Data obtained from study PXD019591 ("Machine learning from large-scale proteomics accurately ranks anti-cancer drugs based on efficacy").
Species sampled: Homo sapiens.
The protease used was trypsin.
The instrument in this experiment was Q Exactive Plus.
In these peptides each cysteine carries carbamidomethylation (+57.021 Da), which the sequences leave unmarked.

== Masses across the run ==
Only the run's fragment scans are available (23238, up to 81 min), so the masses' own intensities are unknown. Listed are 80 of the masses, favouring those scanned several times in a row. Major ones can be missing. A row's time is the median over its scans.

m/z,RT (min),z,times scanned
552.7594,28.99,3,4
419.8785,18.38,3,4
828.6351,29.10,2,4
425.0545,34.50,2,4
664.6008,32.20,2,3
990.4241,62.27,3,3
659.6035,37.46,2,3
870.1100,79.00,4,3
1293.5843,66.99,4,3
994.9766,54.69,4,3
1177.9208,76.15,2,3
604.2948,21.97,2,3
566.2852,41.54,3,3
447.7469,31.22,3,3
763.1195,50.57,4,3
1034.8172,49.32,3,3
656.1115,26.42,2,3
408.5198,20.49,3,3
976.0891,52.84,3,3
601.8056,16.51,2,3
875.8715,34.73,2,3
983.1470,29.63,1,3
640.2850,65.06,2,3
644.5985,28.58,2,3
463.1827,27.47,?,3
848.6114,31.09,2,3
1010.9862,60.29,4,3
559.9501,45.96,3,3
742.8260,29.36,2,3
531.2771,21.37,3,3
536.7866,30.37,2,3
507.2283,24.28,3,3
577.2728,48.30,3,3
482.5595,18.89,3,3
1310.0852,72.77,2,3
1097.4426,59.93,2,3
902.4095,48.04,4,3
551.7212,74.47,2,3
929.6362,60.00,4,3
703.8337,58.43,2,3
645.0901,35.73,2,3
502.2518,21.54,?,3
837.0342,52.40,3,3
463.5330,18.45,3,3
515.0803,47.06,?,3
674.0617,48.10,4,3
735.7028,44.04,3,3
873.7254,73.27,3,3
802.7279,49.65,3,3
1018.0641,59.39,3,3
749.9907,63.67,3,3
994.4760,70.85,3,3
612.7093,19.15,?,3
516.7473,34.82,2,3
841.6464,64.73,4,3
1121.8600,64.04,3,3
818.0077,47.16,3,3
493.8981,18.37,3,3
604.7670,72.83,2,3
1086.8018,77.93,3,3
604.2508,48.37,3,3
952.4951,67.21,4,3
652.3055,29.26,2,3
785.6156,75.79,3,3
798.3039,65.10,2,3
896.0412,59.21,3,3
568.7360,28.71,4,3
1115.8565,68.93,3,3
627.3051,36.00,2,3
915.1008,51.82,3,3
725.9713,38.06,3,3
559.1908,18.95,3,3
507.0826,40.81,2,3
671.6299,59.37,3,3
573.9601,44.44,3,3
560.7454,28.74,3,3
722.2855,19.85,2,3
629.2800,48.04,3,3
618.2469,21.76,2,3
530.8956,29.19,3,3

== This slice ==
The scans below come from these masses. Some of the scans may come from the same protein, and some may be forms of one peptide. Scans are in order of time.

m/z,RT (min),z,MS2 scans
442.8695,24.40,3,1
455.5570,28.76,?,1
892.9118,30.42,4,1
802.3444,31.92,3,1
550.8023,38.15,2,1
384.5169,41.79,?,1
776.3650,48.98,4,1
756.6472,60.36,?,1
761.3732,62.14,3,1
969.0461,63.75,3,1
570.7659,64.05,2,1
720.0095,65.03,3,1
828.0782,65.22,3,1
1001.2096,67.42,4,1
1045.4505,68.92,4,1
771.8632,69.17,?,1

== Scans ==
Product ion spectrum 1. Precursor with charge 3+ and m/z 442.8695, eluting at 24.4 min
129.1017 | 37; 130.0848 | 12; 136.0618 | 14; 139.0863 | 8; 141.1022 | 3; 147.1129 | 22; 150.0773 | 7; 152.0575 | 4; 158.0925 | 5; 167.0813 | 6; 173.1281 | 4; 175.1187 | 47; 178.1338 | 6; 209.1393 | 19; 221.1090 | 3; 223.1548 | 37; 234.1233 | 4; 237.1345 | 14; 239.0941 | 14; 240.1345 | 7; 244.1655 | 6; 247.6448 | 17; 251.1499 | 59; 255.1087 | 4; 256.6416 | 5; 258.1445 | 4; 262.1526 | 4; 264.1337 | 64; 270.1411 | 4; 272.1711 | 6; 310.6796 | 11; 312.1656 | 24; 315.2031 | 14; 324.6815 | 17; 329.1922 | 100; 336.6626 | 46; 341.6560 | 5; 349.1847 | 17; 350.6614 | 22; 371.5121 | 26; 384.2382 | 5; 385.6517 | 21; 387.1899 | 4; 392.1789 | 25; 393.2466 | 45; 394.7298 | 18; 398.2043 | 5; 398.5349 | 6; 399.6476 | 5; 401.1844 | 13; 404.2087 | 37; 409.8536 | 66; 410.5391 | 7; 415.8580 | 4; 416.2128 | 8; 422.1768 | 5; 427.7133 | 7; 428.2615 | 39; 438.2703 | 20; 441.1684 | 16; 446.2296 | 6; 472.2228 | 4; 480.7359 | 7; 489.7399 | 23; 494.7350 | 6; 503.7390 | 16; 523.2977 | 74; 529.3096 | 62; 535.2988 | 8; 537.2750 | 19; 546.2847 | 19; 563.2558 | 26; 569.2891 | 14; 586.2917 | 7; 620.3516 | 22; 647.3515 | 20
Putative IDs:
* HLS(+79.97)QDHTVPGR | 99%
Protein: Histone-lysine N-methyltransferase, H3 lysine-79 specific (DOT1L, Q8TEK3)
Ions assigned: {"y1-17": 158.09, "y1": 175.12, "a2": 223.15, "b2": 251.15, "y5-17^2": 256.64, "y3-17": 312.17, "y6-18^2": 324.68, "y3": 329.19, "b6-98^2": 350.66, "b6^2": 399.65, "b7-98^2": 401.18, "y4": 428.26, "b7-18^2": 441.17, "y8-18^2": 446.23, "y9-98^2": 489.74, "y5": 529.31, "y10-98^2": 546.28, "b5-98": 563.26}

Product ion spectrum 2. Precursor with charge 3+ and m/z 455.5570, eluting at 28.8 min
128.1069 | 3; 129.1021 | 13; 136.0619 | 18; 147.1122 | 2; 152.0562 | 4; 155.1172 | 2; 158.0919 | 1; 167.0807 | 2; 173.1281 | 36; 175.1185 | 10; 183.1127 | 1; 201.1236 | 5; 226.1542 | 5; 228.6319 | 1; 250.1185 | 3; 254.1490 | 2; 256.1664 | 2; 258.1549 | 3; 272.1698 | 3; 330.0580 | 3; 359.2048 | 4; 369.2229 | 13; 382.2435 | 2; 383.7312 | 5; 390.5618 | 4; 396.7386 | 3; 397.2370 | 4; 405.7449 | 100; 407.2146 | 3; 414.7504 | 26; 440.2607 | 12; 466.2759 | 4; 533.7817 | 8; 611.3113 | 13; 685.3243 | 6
Putative IDs:
* TVAS(+79.97)IKNDPPSR | 95%
Protein: Kinesin-like protein KIF2A (KIF2A, O00139)
Ions assigned: {"y1-17": 158.09, "a2": 173.13, "y1": 175.12, "b2-18": 183.11, "b2": 201.12, "y4^2": 228.63, "b3-18": 254.15, "y3": 359.20, "y7^2": 407.21, "y10-98^2": 533.78, "y6": 685.32}

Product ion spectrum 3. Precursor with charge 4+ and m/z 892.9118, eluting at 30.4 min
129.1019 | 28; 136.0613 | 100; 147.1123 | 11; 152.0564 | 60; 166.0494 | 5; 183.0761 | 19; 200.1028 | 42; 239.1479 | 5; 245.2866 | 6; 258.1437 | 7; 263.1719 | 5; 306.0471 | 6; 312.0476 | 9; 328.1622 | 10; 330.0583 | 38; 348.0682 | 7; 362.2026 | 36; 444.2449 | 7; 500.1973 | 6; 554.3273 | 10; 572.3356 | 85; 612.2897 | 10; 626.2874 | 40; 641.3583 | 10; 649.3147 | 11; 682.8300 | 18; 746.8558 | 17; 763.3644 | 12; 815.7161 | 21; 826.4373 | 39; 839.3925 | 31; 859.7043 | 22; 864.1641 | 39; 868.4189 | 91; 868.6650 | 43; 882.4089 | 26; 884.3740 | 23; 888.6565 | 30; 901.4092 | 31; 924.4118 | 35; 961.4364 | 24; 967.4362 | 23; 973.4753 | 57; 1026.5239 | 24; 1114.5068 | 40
Putative IDs:
* AQQNTDKDAAAHLQTSHKPSAEDAEGQS(+79.97)PLSQK | 90%
Protein: Nuclear receptor-binding factor 2 (NRBF2, Q96F24)
Ions assigned: {"y1-18": 129.10, "y1": 147.11, "b2-17": 183.08, "b2": 200.10, "y2-17": 258.14, "b3": 328.16, "y3": 362.20, "internal PSAED": 500.20, "y5-18": 554.33, "y5": 572.34, "b12^2": 626.29, "y6-98": 641.36, "b18^3": 649.31, "b13^2": 682.83, "b14^2": 746.86, "y15-98^2": 763.36, "b23^3": 815.72, "y8-98": 826.44, "b24^3": 839.39, "prec-98^4": 868.42, "prec-98^4 13C": 868.67, "b25^3": 882.41, "b8-17": 884.37, "prec-17^4": 888.66, "b8": 901.41, "y8": 924.41, "b18^2": 973.48, "y10-98": 1026.52, "b11": 1114.51}

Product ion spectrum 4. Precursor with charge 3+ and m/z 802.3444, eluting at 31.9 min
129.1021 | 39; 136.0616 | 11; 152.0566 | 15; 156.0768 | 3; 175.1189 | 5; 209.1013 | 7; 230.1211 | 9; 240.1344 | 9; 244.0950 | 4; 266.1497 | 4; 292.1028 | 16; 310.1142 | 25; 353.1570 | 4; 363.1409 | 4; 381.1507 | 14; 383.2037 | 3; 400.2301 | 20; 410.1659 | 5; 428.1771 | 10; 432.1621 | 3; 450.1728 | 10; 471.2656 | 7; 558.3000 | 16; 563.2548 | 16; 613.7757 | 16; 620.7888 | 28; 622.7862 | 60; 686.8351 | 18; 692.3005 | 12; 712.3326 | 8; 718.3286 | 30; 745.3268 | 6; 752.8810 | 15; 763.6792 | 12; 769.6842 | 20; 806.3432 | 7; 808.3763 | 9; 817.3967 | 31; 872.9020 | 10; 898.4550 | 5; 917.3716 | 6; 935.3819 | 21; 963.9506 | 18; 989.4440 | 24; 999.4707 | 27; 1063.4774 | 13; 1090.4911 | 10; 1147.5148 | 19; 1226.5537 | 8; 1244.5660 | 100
Putative IDs:
* GDHAS(+79.97)LENEKPGTGDVCSAPAGR | 99%
Protein: Raftlin (RFTN1, Q14699)
Ions assigned: {"y1": 175.12, "internal HA": 209.10, "internal APA": 240.13, "b3-18": 292.10, "b3": 310.11, "a4": 353.16, "b4-18": 363.14, "b4": 381.15, "y4-17": 383.20, "y4": 400.23, "internal PGTGD": 428.18, "b5-98": 450.17, "y5": 471.27, "y6": 558.30, "b6-98": 563.25, "y13-18^2": 613.78, "y13^2": 622.79, "y14^2": 686.84, "b7-98": 692.30, "y7": 718.33, "prec-98^3": 769.68, "b8-98": 806.34, "y16^2": 808.38, "y8": 817.40, "y17^2": 872.90, "b9-98": 935.38, "y19-98^2": 963.95, "y10": 989.44, "y20-98^2": 999.47, "b10-98": 1063.48, "y11": 1090.49, "y12": 1147.51, "y13-18": 1226.55, "y13": 1244.57}

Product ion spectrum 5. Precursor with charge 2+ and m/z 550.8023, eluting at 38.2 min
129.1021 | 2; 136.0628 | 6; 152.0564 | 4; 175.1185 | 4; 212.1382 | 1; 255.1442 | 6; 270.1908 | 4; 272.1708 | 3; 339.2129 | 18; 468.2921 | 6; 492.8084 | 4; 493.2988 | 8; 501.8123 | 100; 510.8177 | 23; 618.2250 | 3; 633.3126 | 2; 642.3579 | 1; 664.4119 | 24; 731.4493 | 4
Putative IDs:
* RLS(+79.97)PVPVPR | 99%
Protein: RNA-binding protein Raly (RALY, Q9UKM9)
Ions assigned: {"y1": 175.12, "y2-17": 255.14, "b2": 270.19, "y2": 272.17, "b3-98": 339.21, "y4": 468.29, "prec-98^2": 501.81, "b5": 633.31, "y6": 664.41, "b7-98": 731.45}

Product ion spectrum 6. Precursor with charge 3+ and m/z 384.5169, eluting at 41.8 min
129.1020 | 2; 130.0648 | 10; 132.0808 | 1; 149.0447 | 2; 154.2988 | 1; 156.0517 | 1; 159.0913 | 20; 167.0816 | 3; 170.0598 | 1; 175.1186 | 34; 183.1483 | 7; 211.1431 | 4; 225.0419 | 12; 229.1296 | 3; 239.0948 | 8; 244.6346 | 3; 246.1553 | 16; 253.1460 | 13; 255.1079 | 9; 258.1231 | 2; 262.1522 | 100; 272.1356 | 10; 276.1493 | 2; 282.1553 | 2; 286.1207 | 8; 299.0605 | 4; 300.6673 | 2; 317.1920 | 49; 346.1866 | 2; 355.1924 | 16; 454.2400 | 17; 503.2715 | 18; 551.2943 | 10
Putative IDs:
* DRLS(+79.97)PWAAR | 99%
Protein: Centrosomal protein of 128 kDa (CEP128, Q6ZU80)
Ions assigned: {"imm W": 159.09, "y1": 175.12, "y2-17": 229.13, "y2": 246.16, "b2-17": 255.11, "internal WA": 258.12, "b2": 272.14, "b5-98^2": 276.15, "y5^2": 300.67, "y3": 317.19, "b4-98": 454.24, "y4": 503.27, "b5-98": 551.29}

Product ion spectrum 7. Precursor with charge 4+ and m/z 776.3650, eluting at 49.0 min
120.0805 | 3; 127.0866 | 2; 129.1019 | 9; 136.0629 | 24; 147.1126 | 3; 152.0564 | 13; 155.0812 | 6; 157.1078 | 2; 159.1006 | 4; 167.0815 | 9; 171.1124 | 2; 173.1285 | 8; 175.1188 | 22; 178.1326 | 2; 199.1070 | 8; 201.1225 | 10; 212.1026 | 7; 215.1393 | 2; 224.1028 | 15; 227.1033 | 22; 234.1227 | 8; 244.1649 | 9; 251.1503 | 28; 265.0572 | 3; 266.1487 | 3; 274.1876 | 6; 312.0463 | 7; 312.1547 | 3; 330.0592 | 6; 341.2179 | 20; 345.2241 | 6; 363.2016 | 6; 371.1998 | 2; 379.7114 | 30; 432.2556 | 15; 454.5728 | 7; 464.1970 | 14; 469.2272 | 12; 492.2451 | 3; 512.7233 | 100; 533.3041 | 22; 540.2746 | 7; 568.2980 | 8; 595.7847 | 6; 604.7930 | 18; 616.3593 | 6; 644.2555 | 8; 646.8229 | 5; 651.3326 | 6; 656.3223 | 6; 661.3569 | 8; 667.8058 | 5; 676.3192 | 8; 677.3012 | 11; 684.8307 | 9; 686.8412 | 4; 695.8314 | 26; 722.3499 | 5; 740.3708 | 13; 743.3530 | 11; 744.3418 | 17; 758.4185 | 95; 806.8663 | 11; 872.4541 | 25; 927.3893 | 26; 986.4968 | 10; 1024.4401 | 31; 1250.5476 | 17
Putative IDs:
* S(+79.97)PGSNSKVPEIEVTVEGPNNNNPQTSAVR with an M+1 precursor | 65%
* SPGSN(+0.98)SKVPEIEVT(+79.97)VEGPNNNNPQTSAVR | 15%
Protein: General transcription factor II-I (GTF2I, P78347)
Ions assigned (top candidate): {"y1-18": 157.11, "b2-98": 167.08, "y1": 175.12, "b3-98": 224.10, "b2": 265.06, "y2": 274.19, "y3": 345.22, "y7-17^2": 371.20, "y7^2": 379.71, "y4": 432.26, "internal PEIE": 469.23, "y5": 533.30, "internal PEIEV": 568.30, "y12^2": 656.32, "y6": 661.36, "y13-17^2": 676.32, "y13^2": 684.83, "b14-18^2": 744.34, "y7": 758.42, "y8": 872.45, "y9": 986.50}

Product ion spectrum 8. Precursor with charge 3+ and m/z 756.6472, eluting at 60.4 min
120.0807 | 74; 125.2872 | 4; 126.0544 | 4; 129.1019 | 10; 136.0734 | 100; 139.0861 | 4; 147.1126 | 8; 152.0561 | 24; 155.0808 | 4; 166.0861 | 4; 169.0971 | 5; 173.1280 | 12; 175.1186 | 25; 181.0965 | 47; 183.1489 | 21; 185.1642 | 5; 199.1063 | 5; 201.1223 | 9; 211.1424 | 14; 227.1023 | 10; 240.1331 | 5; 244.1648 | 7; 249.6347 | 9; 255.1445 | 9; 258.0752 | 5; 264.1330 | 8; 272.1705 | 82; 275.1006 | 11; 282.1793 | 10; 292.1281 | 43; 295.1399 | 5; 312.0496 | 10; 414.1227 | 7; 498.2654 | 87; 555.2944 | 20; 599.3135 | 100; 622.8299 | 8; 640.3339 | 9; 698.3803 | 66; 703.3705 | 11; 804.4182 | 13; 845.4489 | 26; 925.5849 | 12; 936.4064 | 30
Putative IDs:
* YQPLAS(+79.97)TAS(+79.97)DNDFVTPEPR | 45%
* YQPLAST(+79.97)AS(+79.97)DNDFVTPEPR | 30%
* YQPLAS(+79.97)T(+79.97)ASDNDFVTPEPR | 15%
The peaks do not settle the modification site.
Protein: Condensin complex subunit 1 (NCAPD2, Q15021)
Ions assigned (top candidate): {"imm F": 120.08, "imm Y": 136.07, "internal VT-28": 173.13, "y1": 175.12, "internal TP-18": 181.10, "internal PL-28": 183.15, "internal TP": 199.11, "internal VT": 201.12, "internal PL": 211.14, "internal PE": 227.10, "y4^2": 249.63, "y2-17": 255.14, "a2": 264.13, "y2": 272.17, "b2-17": 275.10, "internal PLA": 282.18, "b2": 292.13, "y4": 498.27, "b5-18": 555.29, "y5": 599.31, "y6": 698.38, "y7": 845.45}

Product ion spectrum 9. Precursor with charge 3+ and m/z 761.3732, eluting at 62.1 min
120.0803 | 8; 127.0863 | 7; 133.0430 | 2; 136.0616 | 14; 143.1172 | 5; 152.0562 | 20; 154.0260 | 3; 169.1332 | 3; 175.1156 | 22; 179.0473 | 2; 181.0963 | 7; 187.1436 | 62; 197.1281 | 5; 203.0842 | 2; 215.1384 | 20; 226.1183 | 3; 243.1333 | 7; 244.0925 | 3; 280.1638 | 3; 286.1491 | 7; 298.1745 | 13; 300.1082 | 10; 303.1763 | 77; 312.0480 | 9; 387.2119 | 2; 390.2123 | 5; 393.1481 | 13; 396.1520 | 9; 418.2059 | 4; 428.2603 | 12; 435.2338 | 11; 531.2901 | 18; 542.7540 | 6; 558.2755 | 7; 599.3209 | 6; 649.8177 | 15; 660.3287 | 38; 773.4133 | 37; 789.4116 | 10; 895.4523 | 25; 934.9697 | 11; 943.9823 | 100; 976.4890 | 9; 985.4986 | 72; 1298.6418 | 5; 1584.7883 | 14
Putative IDs:
* TIT(+79.97)PPDRYDSLGLLELDQR | 99%
Protein: RAC-beta serine/threonine-protein kinase (AKT2, P31751)
Ions assigned: {"y1": 175.12, "a2": 187.14, "b2-18": 197.13, "b2": 215.14, "internal LE": 243.13, "internal DQ": 244.09, "y2-17": 286.15, "b3-98": 298.17, "y2": 303.18, "y6^2": 387.21, "b3": 396.15, "y3": 418.21, "y7-17^2": 435.23, "y4": 531.29, "b12-98^2": 649.82, "y5": 660.33, "y6": 773.41, "y13^2": 789.41, "y15^2": 895.45, "y16-18^2": 934.97, "y16^2": 943.98, "y17-98^2": 985.50, "b12-98": 1298.64}

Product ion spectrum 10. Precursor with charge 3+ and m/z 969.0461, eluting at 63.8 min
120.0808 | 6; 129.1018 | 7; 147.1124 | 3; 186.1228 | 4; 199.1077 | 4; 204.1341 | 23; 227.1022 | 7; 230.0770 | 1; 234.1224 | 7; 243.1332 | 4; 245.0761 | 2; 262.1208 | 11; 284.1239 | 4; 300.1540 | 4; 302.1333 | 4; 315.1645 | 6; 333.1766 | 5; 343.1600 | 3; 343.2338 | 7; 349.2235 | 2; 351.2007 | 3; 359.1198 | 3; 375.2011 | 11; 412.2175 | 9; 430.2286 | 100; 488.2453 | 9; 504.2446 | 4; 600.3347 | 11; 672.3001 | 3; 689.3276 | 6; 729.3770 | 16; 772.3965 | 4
Putative IDs:
* NFLENADDS(+79.97)DEDEENDMIEGIPEGK | 90%
Protein: Striatin-3 (STRN3, Q13033)
Ions assigned: {"imm F": 120.08, "y1-18": 129.10, "y1": 147.11, "y2-18": 186.12, "internal PE-28": 199.11, "y2": 204.13, "internal PE": 227.10, "internal ND": 230.08, "a2": 234.12, "internal LE": 243.13, "internal DE": 245.08, "b2": 262.12, "internal PEG": 284.12, "internal IEG": 300.15, "y3-18": 315.16, "y3": 333.18, "internal END": 359.12, "b3": 375.20, "y4-18": 412.22, "y4": 430.23, "b4": 504.24, "y6": 600.33, "b6-17": 672.30, "b6": 689.33, "y7": 729.38}

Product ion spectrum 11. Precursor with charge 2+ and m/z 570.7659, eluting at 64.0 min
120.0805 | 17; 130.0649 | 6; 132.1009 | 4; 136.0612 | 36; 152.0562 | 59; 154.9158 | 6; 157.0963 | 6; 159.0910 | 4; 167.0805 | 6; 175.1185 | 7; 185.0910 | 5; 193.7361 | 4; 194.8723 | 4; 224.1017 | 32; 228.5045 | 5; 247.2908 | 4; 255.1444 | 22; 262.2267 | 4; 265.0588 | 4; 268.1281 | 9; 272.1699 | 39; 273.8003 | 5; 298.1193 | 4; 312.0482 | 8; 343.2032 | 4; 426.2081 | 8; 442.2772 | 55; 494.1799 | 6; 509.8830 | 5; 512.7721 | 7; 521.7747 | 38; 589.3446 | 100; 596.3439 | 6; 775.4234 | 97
Putative IDs:
* S(+79.97)PTWFGIPR | 95%
Protein: General transcription factor II-I (GTF2I, P78347)
Ions assigned: {"imm F": 120.08, "imm W": 159.09, "b2-98": 167.08, "y1": 175.12, "y2-17": 255.14, "b2": 265.06, "b3-98": 268.13, "y2": 272.17, "y4": 442.28, "prec-98^2": 521.77, "y5": 589.34, "y6": 775.42}

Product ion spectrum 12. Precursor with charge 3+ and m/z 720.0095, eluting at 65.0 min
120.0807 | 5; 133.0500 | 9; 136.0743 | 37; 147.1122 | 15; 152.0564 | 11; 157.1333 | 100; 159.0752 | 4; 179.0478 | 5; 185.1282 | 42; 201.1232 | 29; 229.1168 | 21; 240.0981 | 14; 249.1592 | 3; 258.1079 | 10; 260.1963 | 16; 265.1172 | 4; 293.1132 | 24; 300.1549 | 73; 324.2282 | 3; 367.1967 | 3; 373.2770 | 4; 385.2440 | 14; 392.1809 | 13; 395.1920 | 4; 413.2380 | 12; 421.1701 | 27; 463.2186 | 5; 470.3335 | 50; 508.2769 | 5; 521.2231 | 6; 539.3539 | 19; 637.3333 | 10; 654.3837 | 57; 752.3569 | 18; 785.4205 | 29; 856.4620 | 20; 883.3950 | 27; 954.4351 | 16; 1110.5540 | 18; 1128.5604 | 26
Putative IDs:
* AIDIYEQVGTNAMDS(+79.97)PLLK | 99%
Protein: Alpha-soluble NSF attachment protein (NAPA, P54920)
Ions assigned: {"imm Y": 136.07, "y1": 147.11, "a2": 157.13, "internal GT": 159.08, "b2": 185.13, "internal ID-28": 201.12, "internal ID": 229.12, "internal EQ-18": 240.10, "internal EQ": 258.11, "y2": 260.20, "internal YE-28": 265.12, "internal YE": 293.11, "b3": 300.15, "internal PLL": 324.23, "y3": 373.28, "a4": 385.24, "internal DIY": 392.18, "b4": 413.24, "internal YEQ": 421.17, "y4": 470.33, "internal DIYE": 521.22, "y5-98": 539.35, "y5": 637.33, "y6-98": 654.38, "y6": 752.36, "y7-98": 785.42, "y8-98": 856.46, "y7": 883.40, "y8": 954.44, "y11-98": 1128.56}

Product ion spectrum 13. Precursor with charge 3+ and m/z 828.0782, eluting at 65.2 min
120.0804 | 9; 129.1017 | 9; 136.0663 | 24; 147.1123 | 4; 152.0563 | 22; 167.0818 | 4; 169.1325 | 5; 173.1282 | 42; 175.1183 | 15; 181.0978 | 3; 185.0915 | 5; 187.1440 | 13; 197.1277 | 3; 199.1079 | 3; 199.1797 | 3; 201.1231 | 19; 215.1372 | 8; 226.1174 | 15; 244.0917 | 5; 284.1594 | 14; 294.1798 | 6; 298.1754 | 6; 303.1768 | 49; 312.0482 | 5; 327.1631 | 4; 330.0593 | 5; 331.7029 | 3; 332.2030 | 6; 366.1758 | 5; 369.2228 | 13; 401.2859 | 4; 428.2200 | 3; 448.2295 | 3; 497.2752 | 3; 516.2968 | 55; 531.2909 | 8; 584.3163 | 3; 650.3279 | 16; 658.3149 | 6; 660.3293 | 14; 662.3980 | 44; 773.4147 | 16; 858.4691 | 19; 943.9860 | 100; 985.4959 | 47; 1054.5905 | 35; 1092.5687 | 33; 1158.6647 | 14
Relative to scan 9, the neutral mass is about 200.12 Da heavier. Shared peaks include scan 9's y1, y2, y4, y5, y6 and y16^2.
Putative IDs:
* SITIT(+79.97)PPDRYDSLGLLELDQR | 85%
Protein: RAC-beta serine/threonine-protein kinase (AKT2, P31751)
Ions assigned: {"a2": 173.13, "y1": 175.12, "internal IT-28": 187.14, "internal IT-18": 197.13, "b2": 201.12, "internal IT": 215.14, "internal DQ": 244.09, "b3-18": 284.16, "y2": 303.18, "y4": 531.29, "y5": 660.33, "y6": 773.41, "y16^2": 943.99, "y17-98^2": 985.50, "y19-98^2": 1092.57}

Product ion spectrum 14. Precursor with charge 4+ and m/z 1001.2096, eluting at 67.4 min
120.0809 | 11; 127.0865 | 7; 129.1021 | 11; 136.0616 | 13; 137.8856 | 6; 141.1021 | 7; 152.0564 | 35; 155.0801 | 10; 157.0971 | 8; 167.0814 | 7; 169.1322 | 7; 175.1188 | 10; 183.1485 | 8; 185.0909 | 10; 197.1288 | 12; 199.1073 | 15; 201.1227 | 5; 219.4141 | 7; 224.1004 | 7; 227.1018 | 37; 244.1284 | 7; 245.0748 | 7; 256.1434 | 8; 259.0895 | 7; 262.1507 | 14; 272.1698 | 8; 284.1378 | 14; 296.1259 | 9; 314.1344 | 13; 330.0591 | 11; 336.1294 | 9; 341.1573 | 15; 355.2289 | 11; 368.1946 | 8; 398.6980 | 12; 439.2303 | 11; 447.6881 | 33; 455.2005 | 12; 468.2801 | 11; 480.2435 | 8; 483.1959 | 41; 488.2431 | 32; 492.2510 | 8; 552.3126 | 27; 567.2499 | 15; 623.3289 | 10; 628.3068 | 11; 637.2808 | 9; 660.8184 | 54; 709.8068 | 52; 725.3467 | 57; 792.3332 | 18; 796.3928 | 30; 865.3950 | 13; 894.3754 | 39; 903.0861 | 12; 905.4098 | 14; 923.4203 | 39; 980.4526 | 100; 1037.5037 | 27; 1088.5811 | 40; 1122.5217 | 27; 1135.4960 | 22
Putative IDs:
* (-17.03)-QSHFPETLGPPSASSPESPVLAASPEPWGPSPAAS(+79.97)PESR | 90%
Protein: Chromosome alignment-maintaining phosphoprotein 1 (CHAMP1, Q96JM3)
Ions assigned: {"imm F": 120.08, "internal GP-28": 127.09, "internal GP": 155.08, "internal PS-28": 157.10, "internal PS-18": 167.08, "internal PV-28": 169.13, "y1": 175.12, "internal PS": 185.09, "internal PV": 197.13, "internal PE-28": 199.11, "internal PE": 227.10, "internal PW-28": 256.14, "y2": 262.15, "internal PW": 284.14, "internal SPE-18": 296.13, "internal SPE": 314.13, "b3": 336.13, "internal PWG": 341.16, "y8-98^2": 398.70, "y8^2": 447.69, "a4": 455.20, "b4": 483.20, "y4": 488.24, "y6-98": 628.31, "y13-98^2": 660.82, "y13^2": 709.81, "y14-98^2": 725.35, "b7-18": 792.33, "y8-98": 796.39, "y8": 894.38, "b8-18": 905.41, "b8": 923.42, "b9": 980.45, "y11-98": 1037.50, "y11": 1135.50}

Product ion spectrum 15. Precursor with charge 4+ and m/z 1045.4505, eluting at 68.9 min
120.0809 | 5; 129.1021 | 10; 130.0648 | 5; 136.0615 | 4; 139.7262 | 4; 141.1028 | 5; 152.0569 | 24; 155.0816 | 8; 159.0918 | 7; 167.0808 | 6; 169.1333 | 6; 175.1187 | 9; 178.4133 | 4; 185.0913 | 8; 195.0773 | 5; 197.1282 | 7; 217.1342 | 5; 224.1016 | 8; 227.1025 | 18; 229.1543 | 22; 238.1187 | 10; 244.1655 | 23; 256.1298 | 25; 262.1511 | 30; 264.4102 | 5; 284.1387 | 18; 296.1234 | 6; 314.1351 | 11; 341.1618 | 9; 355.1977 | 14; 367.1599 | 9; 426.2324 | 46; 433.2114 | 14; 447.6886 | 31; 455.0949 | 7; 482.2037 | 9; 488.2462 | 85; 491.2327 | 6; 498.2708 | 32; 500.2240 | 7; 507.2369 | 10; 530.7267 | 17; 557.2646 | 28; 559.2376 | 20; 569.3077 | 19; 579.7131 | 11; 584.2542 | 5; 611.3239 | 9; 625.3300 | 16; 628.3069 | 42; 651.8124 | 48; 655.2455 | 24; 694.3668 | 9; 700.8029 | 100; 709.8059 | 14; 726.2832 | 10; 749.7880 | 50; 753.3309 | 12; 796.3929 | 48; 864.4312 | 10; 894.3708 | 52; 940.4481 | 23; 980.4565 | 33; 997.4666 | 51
Putative IDs:
* QSHFPETLGPPSASS(+79.97)PESPVLAASPEPWGPS(+79.97)PAAS(+79.97)PESR | 30%
* QSHFPETLGPPSASSPES(+79.97)PVLAASPEPWGPS(+79.97)PAAS(+79.97)PESR | 20%
* QSHFPETLGPPSASSPESPVLAAS(+79.97)PEPWGPS(+79.97)PAAS(+79.97)PESR | 20%
* QSHFPETLGPPSAS(+79.97)SPESPVLAASPEPWGPS(+79.97)PAAS(+79.97)PESR | 5%
The peaks do not settle the modification site.
Protein: Chromosome alignment-maintaining phosphoprotein 1 (CHAMP1, Q96JM3), if the peptide is right
Ions assigned (top candidate): {"imm F": 120.08, "internal GP": 155.08, "imm W": 159.09, "internal PS-18": 167.08, "internal PV-28": 169.13, "y1": 175.12, "internal PS": 185.09, "internal PV": 197.13, "internal PE": 227.10, "internal PSA-18": 238.12, "internal PSA": 256.13, "y2": 262.15, "internal PW": 284.14, "internal PES-18": 296.12, "internal PES": 314.14, "internal PWG": 341.16, "y8^2": 447.69, "y9-98^2": 482.20, "y4": 488.25, "b4": 500.22, "y10-98^2": 530.73, "y5-98": 557.26, "y11-98^2": 559.24, "y10^2": 579.71, "y6-98": 628.31, "y5": 655.25, "y13-98^2": 700.80, "y6": 726.28, "y13^2": 749.79, "y8-98": 796.39, "y8": 894.37, "b8": 940.45, "b9-17": 980.46, "b9": 997.47}

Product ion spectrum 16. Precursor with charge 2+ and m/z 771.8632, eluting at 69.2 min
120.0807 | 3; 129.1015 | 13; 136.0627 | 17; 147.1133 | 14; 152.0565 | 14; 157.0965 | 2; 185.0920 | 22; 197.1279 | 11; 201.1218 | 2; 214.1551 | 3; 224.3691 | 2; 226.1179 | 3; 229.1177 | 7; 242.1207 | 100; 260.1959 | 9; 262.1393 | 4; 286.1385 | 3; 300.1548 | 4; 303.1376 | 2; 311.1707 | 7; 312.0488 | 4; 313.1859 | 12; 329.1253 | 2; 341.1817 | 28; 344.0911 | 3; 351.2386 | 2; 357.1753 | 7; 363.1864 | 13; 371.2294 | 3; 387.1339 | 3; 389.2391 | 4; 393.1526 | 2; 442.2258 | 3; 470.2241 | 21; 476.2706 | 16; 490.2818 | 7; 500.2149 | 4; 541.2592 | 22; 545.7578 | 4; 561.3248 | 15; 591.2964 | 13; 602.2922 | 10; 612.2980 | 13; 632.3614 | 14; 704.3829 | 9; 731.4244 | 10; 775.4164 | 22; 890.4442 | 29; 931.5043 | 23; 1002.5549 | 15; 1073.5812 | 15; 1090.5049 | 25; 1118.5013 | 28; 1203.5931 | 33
Putative IDs:
* GALLS(+79.97)MDALDLTDK | 99%
Protein: Apoptosis-associated speck-like protein containing a CARD (PYCARD, Q9ULZ3)
Ions assigned: {"y1-18": 129.10, "y1": 147.11, "a3": 214.16, "y2": 262.14, "internal DAL": 300.15, "y3": 363.19, "y4": 476.27, "y10-98^2": 545.76, "y5": 591.30, "y6": 704.38, "y7": 775.42, "y8": 890.44, "y10-98": 1090.50, "y11-98": 1203.59}

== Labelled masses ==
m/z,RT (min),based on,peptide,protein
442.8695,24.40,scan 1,HLS(+79.97)QDHTVPGR,DOT1L
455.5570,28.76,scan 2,TVAS(+79.97)IKNDPPSR,KIF2A
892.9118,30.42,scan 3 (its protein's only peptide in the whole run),AQQNTDKDAAAHLQTSHKPSAEDAEGQS(+79.97)PLSQK,NRBF2 (rests on one peptide)
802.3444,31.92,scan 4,GDHAS(+79.97)LENEKPGTGDVCSAPAGR,RFTN1
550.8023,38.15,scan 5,RLS(+79.97)PVPVPR,RALY
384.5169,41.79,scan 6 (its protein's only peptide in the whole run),DRLS(+79.97)PWAAR,CEP128 (rests on one peptide)
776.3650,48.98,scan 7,S(+79.97)PGSNSKVPEIEVTVEGPNNNNPQTSAVR with an M+1 precursor (modification uncertain),GTF2I
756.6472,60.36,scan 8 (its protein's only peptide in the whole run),YQPLAS(+79.97)TAS(+79.97)DNDFVTPEPR (site uncertain),NCAPD2 (rests on one peptide)
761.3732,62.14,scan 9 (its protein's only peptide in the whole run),TIT(+79.97)PPDRYDSLGLLELDQR,AKT2 (rests on one peptide)
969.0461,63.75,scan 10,NFLENADDS(+79.97)DEDEENDMIEGIPEGK,STRN3
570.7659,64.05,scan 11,S(+79.97)PTWFGIPR,GTF2I
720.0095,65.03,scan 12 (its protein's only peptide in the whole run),AIDIYEQVGTNAMDS(+79.97)PLLK,NAPA (rests on one peptide)
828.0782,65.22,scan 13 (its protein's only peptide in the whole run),SITIT(+79.97)PPDRYDSLGLLELDQR,AKT2 (rests on one peptide)
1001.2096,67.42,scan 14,(-17.03)-QSHFPETLGPPSASSPESPVLAASPEPWGPSPAAS(+79.97)PESR,CHAMP1
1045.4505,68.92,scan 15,QSHFPETLGPPSASS(+79.97)PESPVLAASPEPWGPS(+79.97)PAAS(+79.97)PESR (only a guess),"CHAMP1, if the peptide is right"
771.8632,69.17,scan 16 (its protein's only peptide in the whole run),GALLS(+79.97)MDALDLTDK,PYCARD (rests on one peptide)

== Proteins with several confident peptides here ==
- Scans 7 and 11: 2 peptides of General transcription factor II-I (GTF2I, P78347). These scans cover residues 620-628 and 674-702 of its 998 residues.
- Scans 9 and 13: 2 peptides of RAC-beta serine/threonine-protein kinase (AKT2, P31751). These scans cover residues 447-467 of its 481 residues.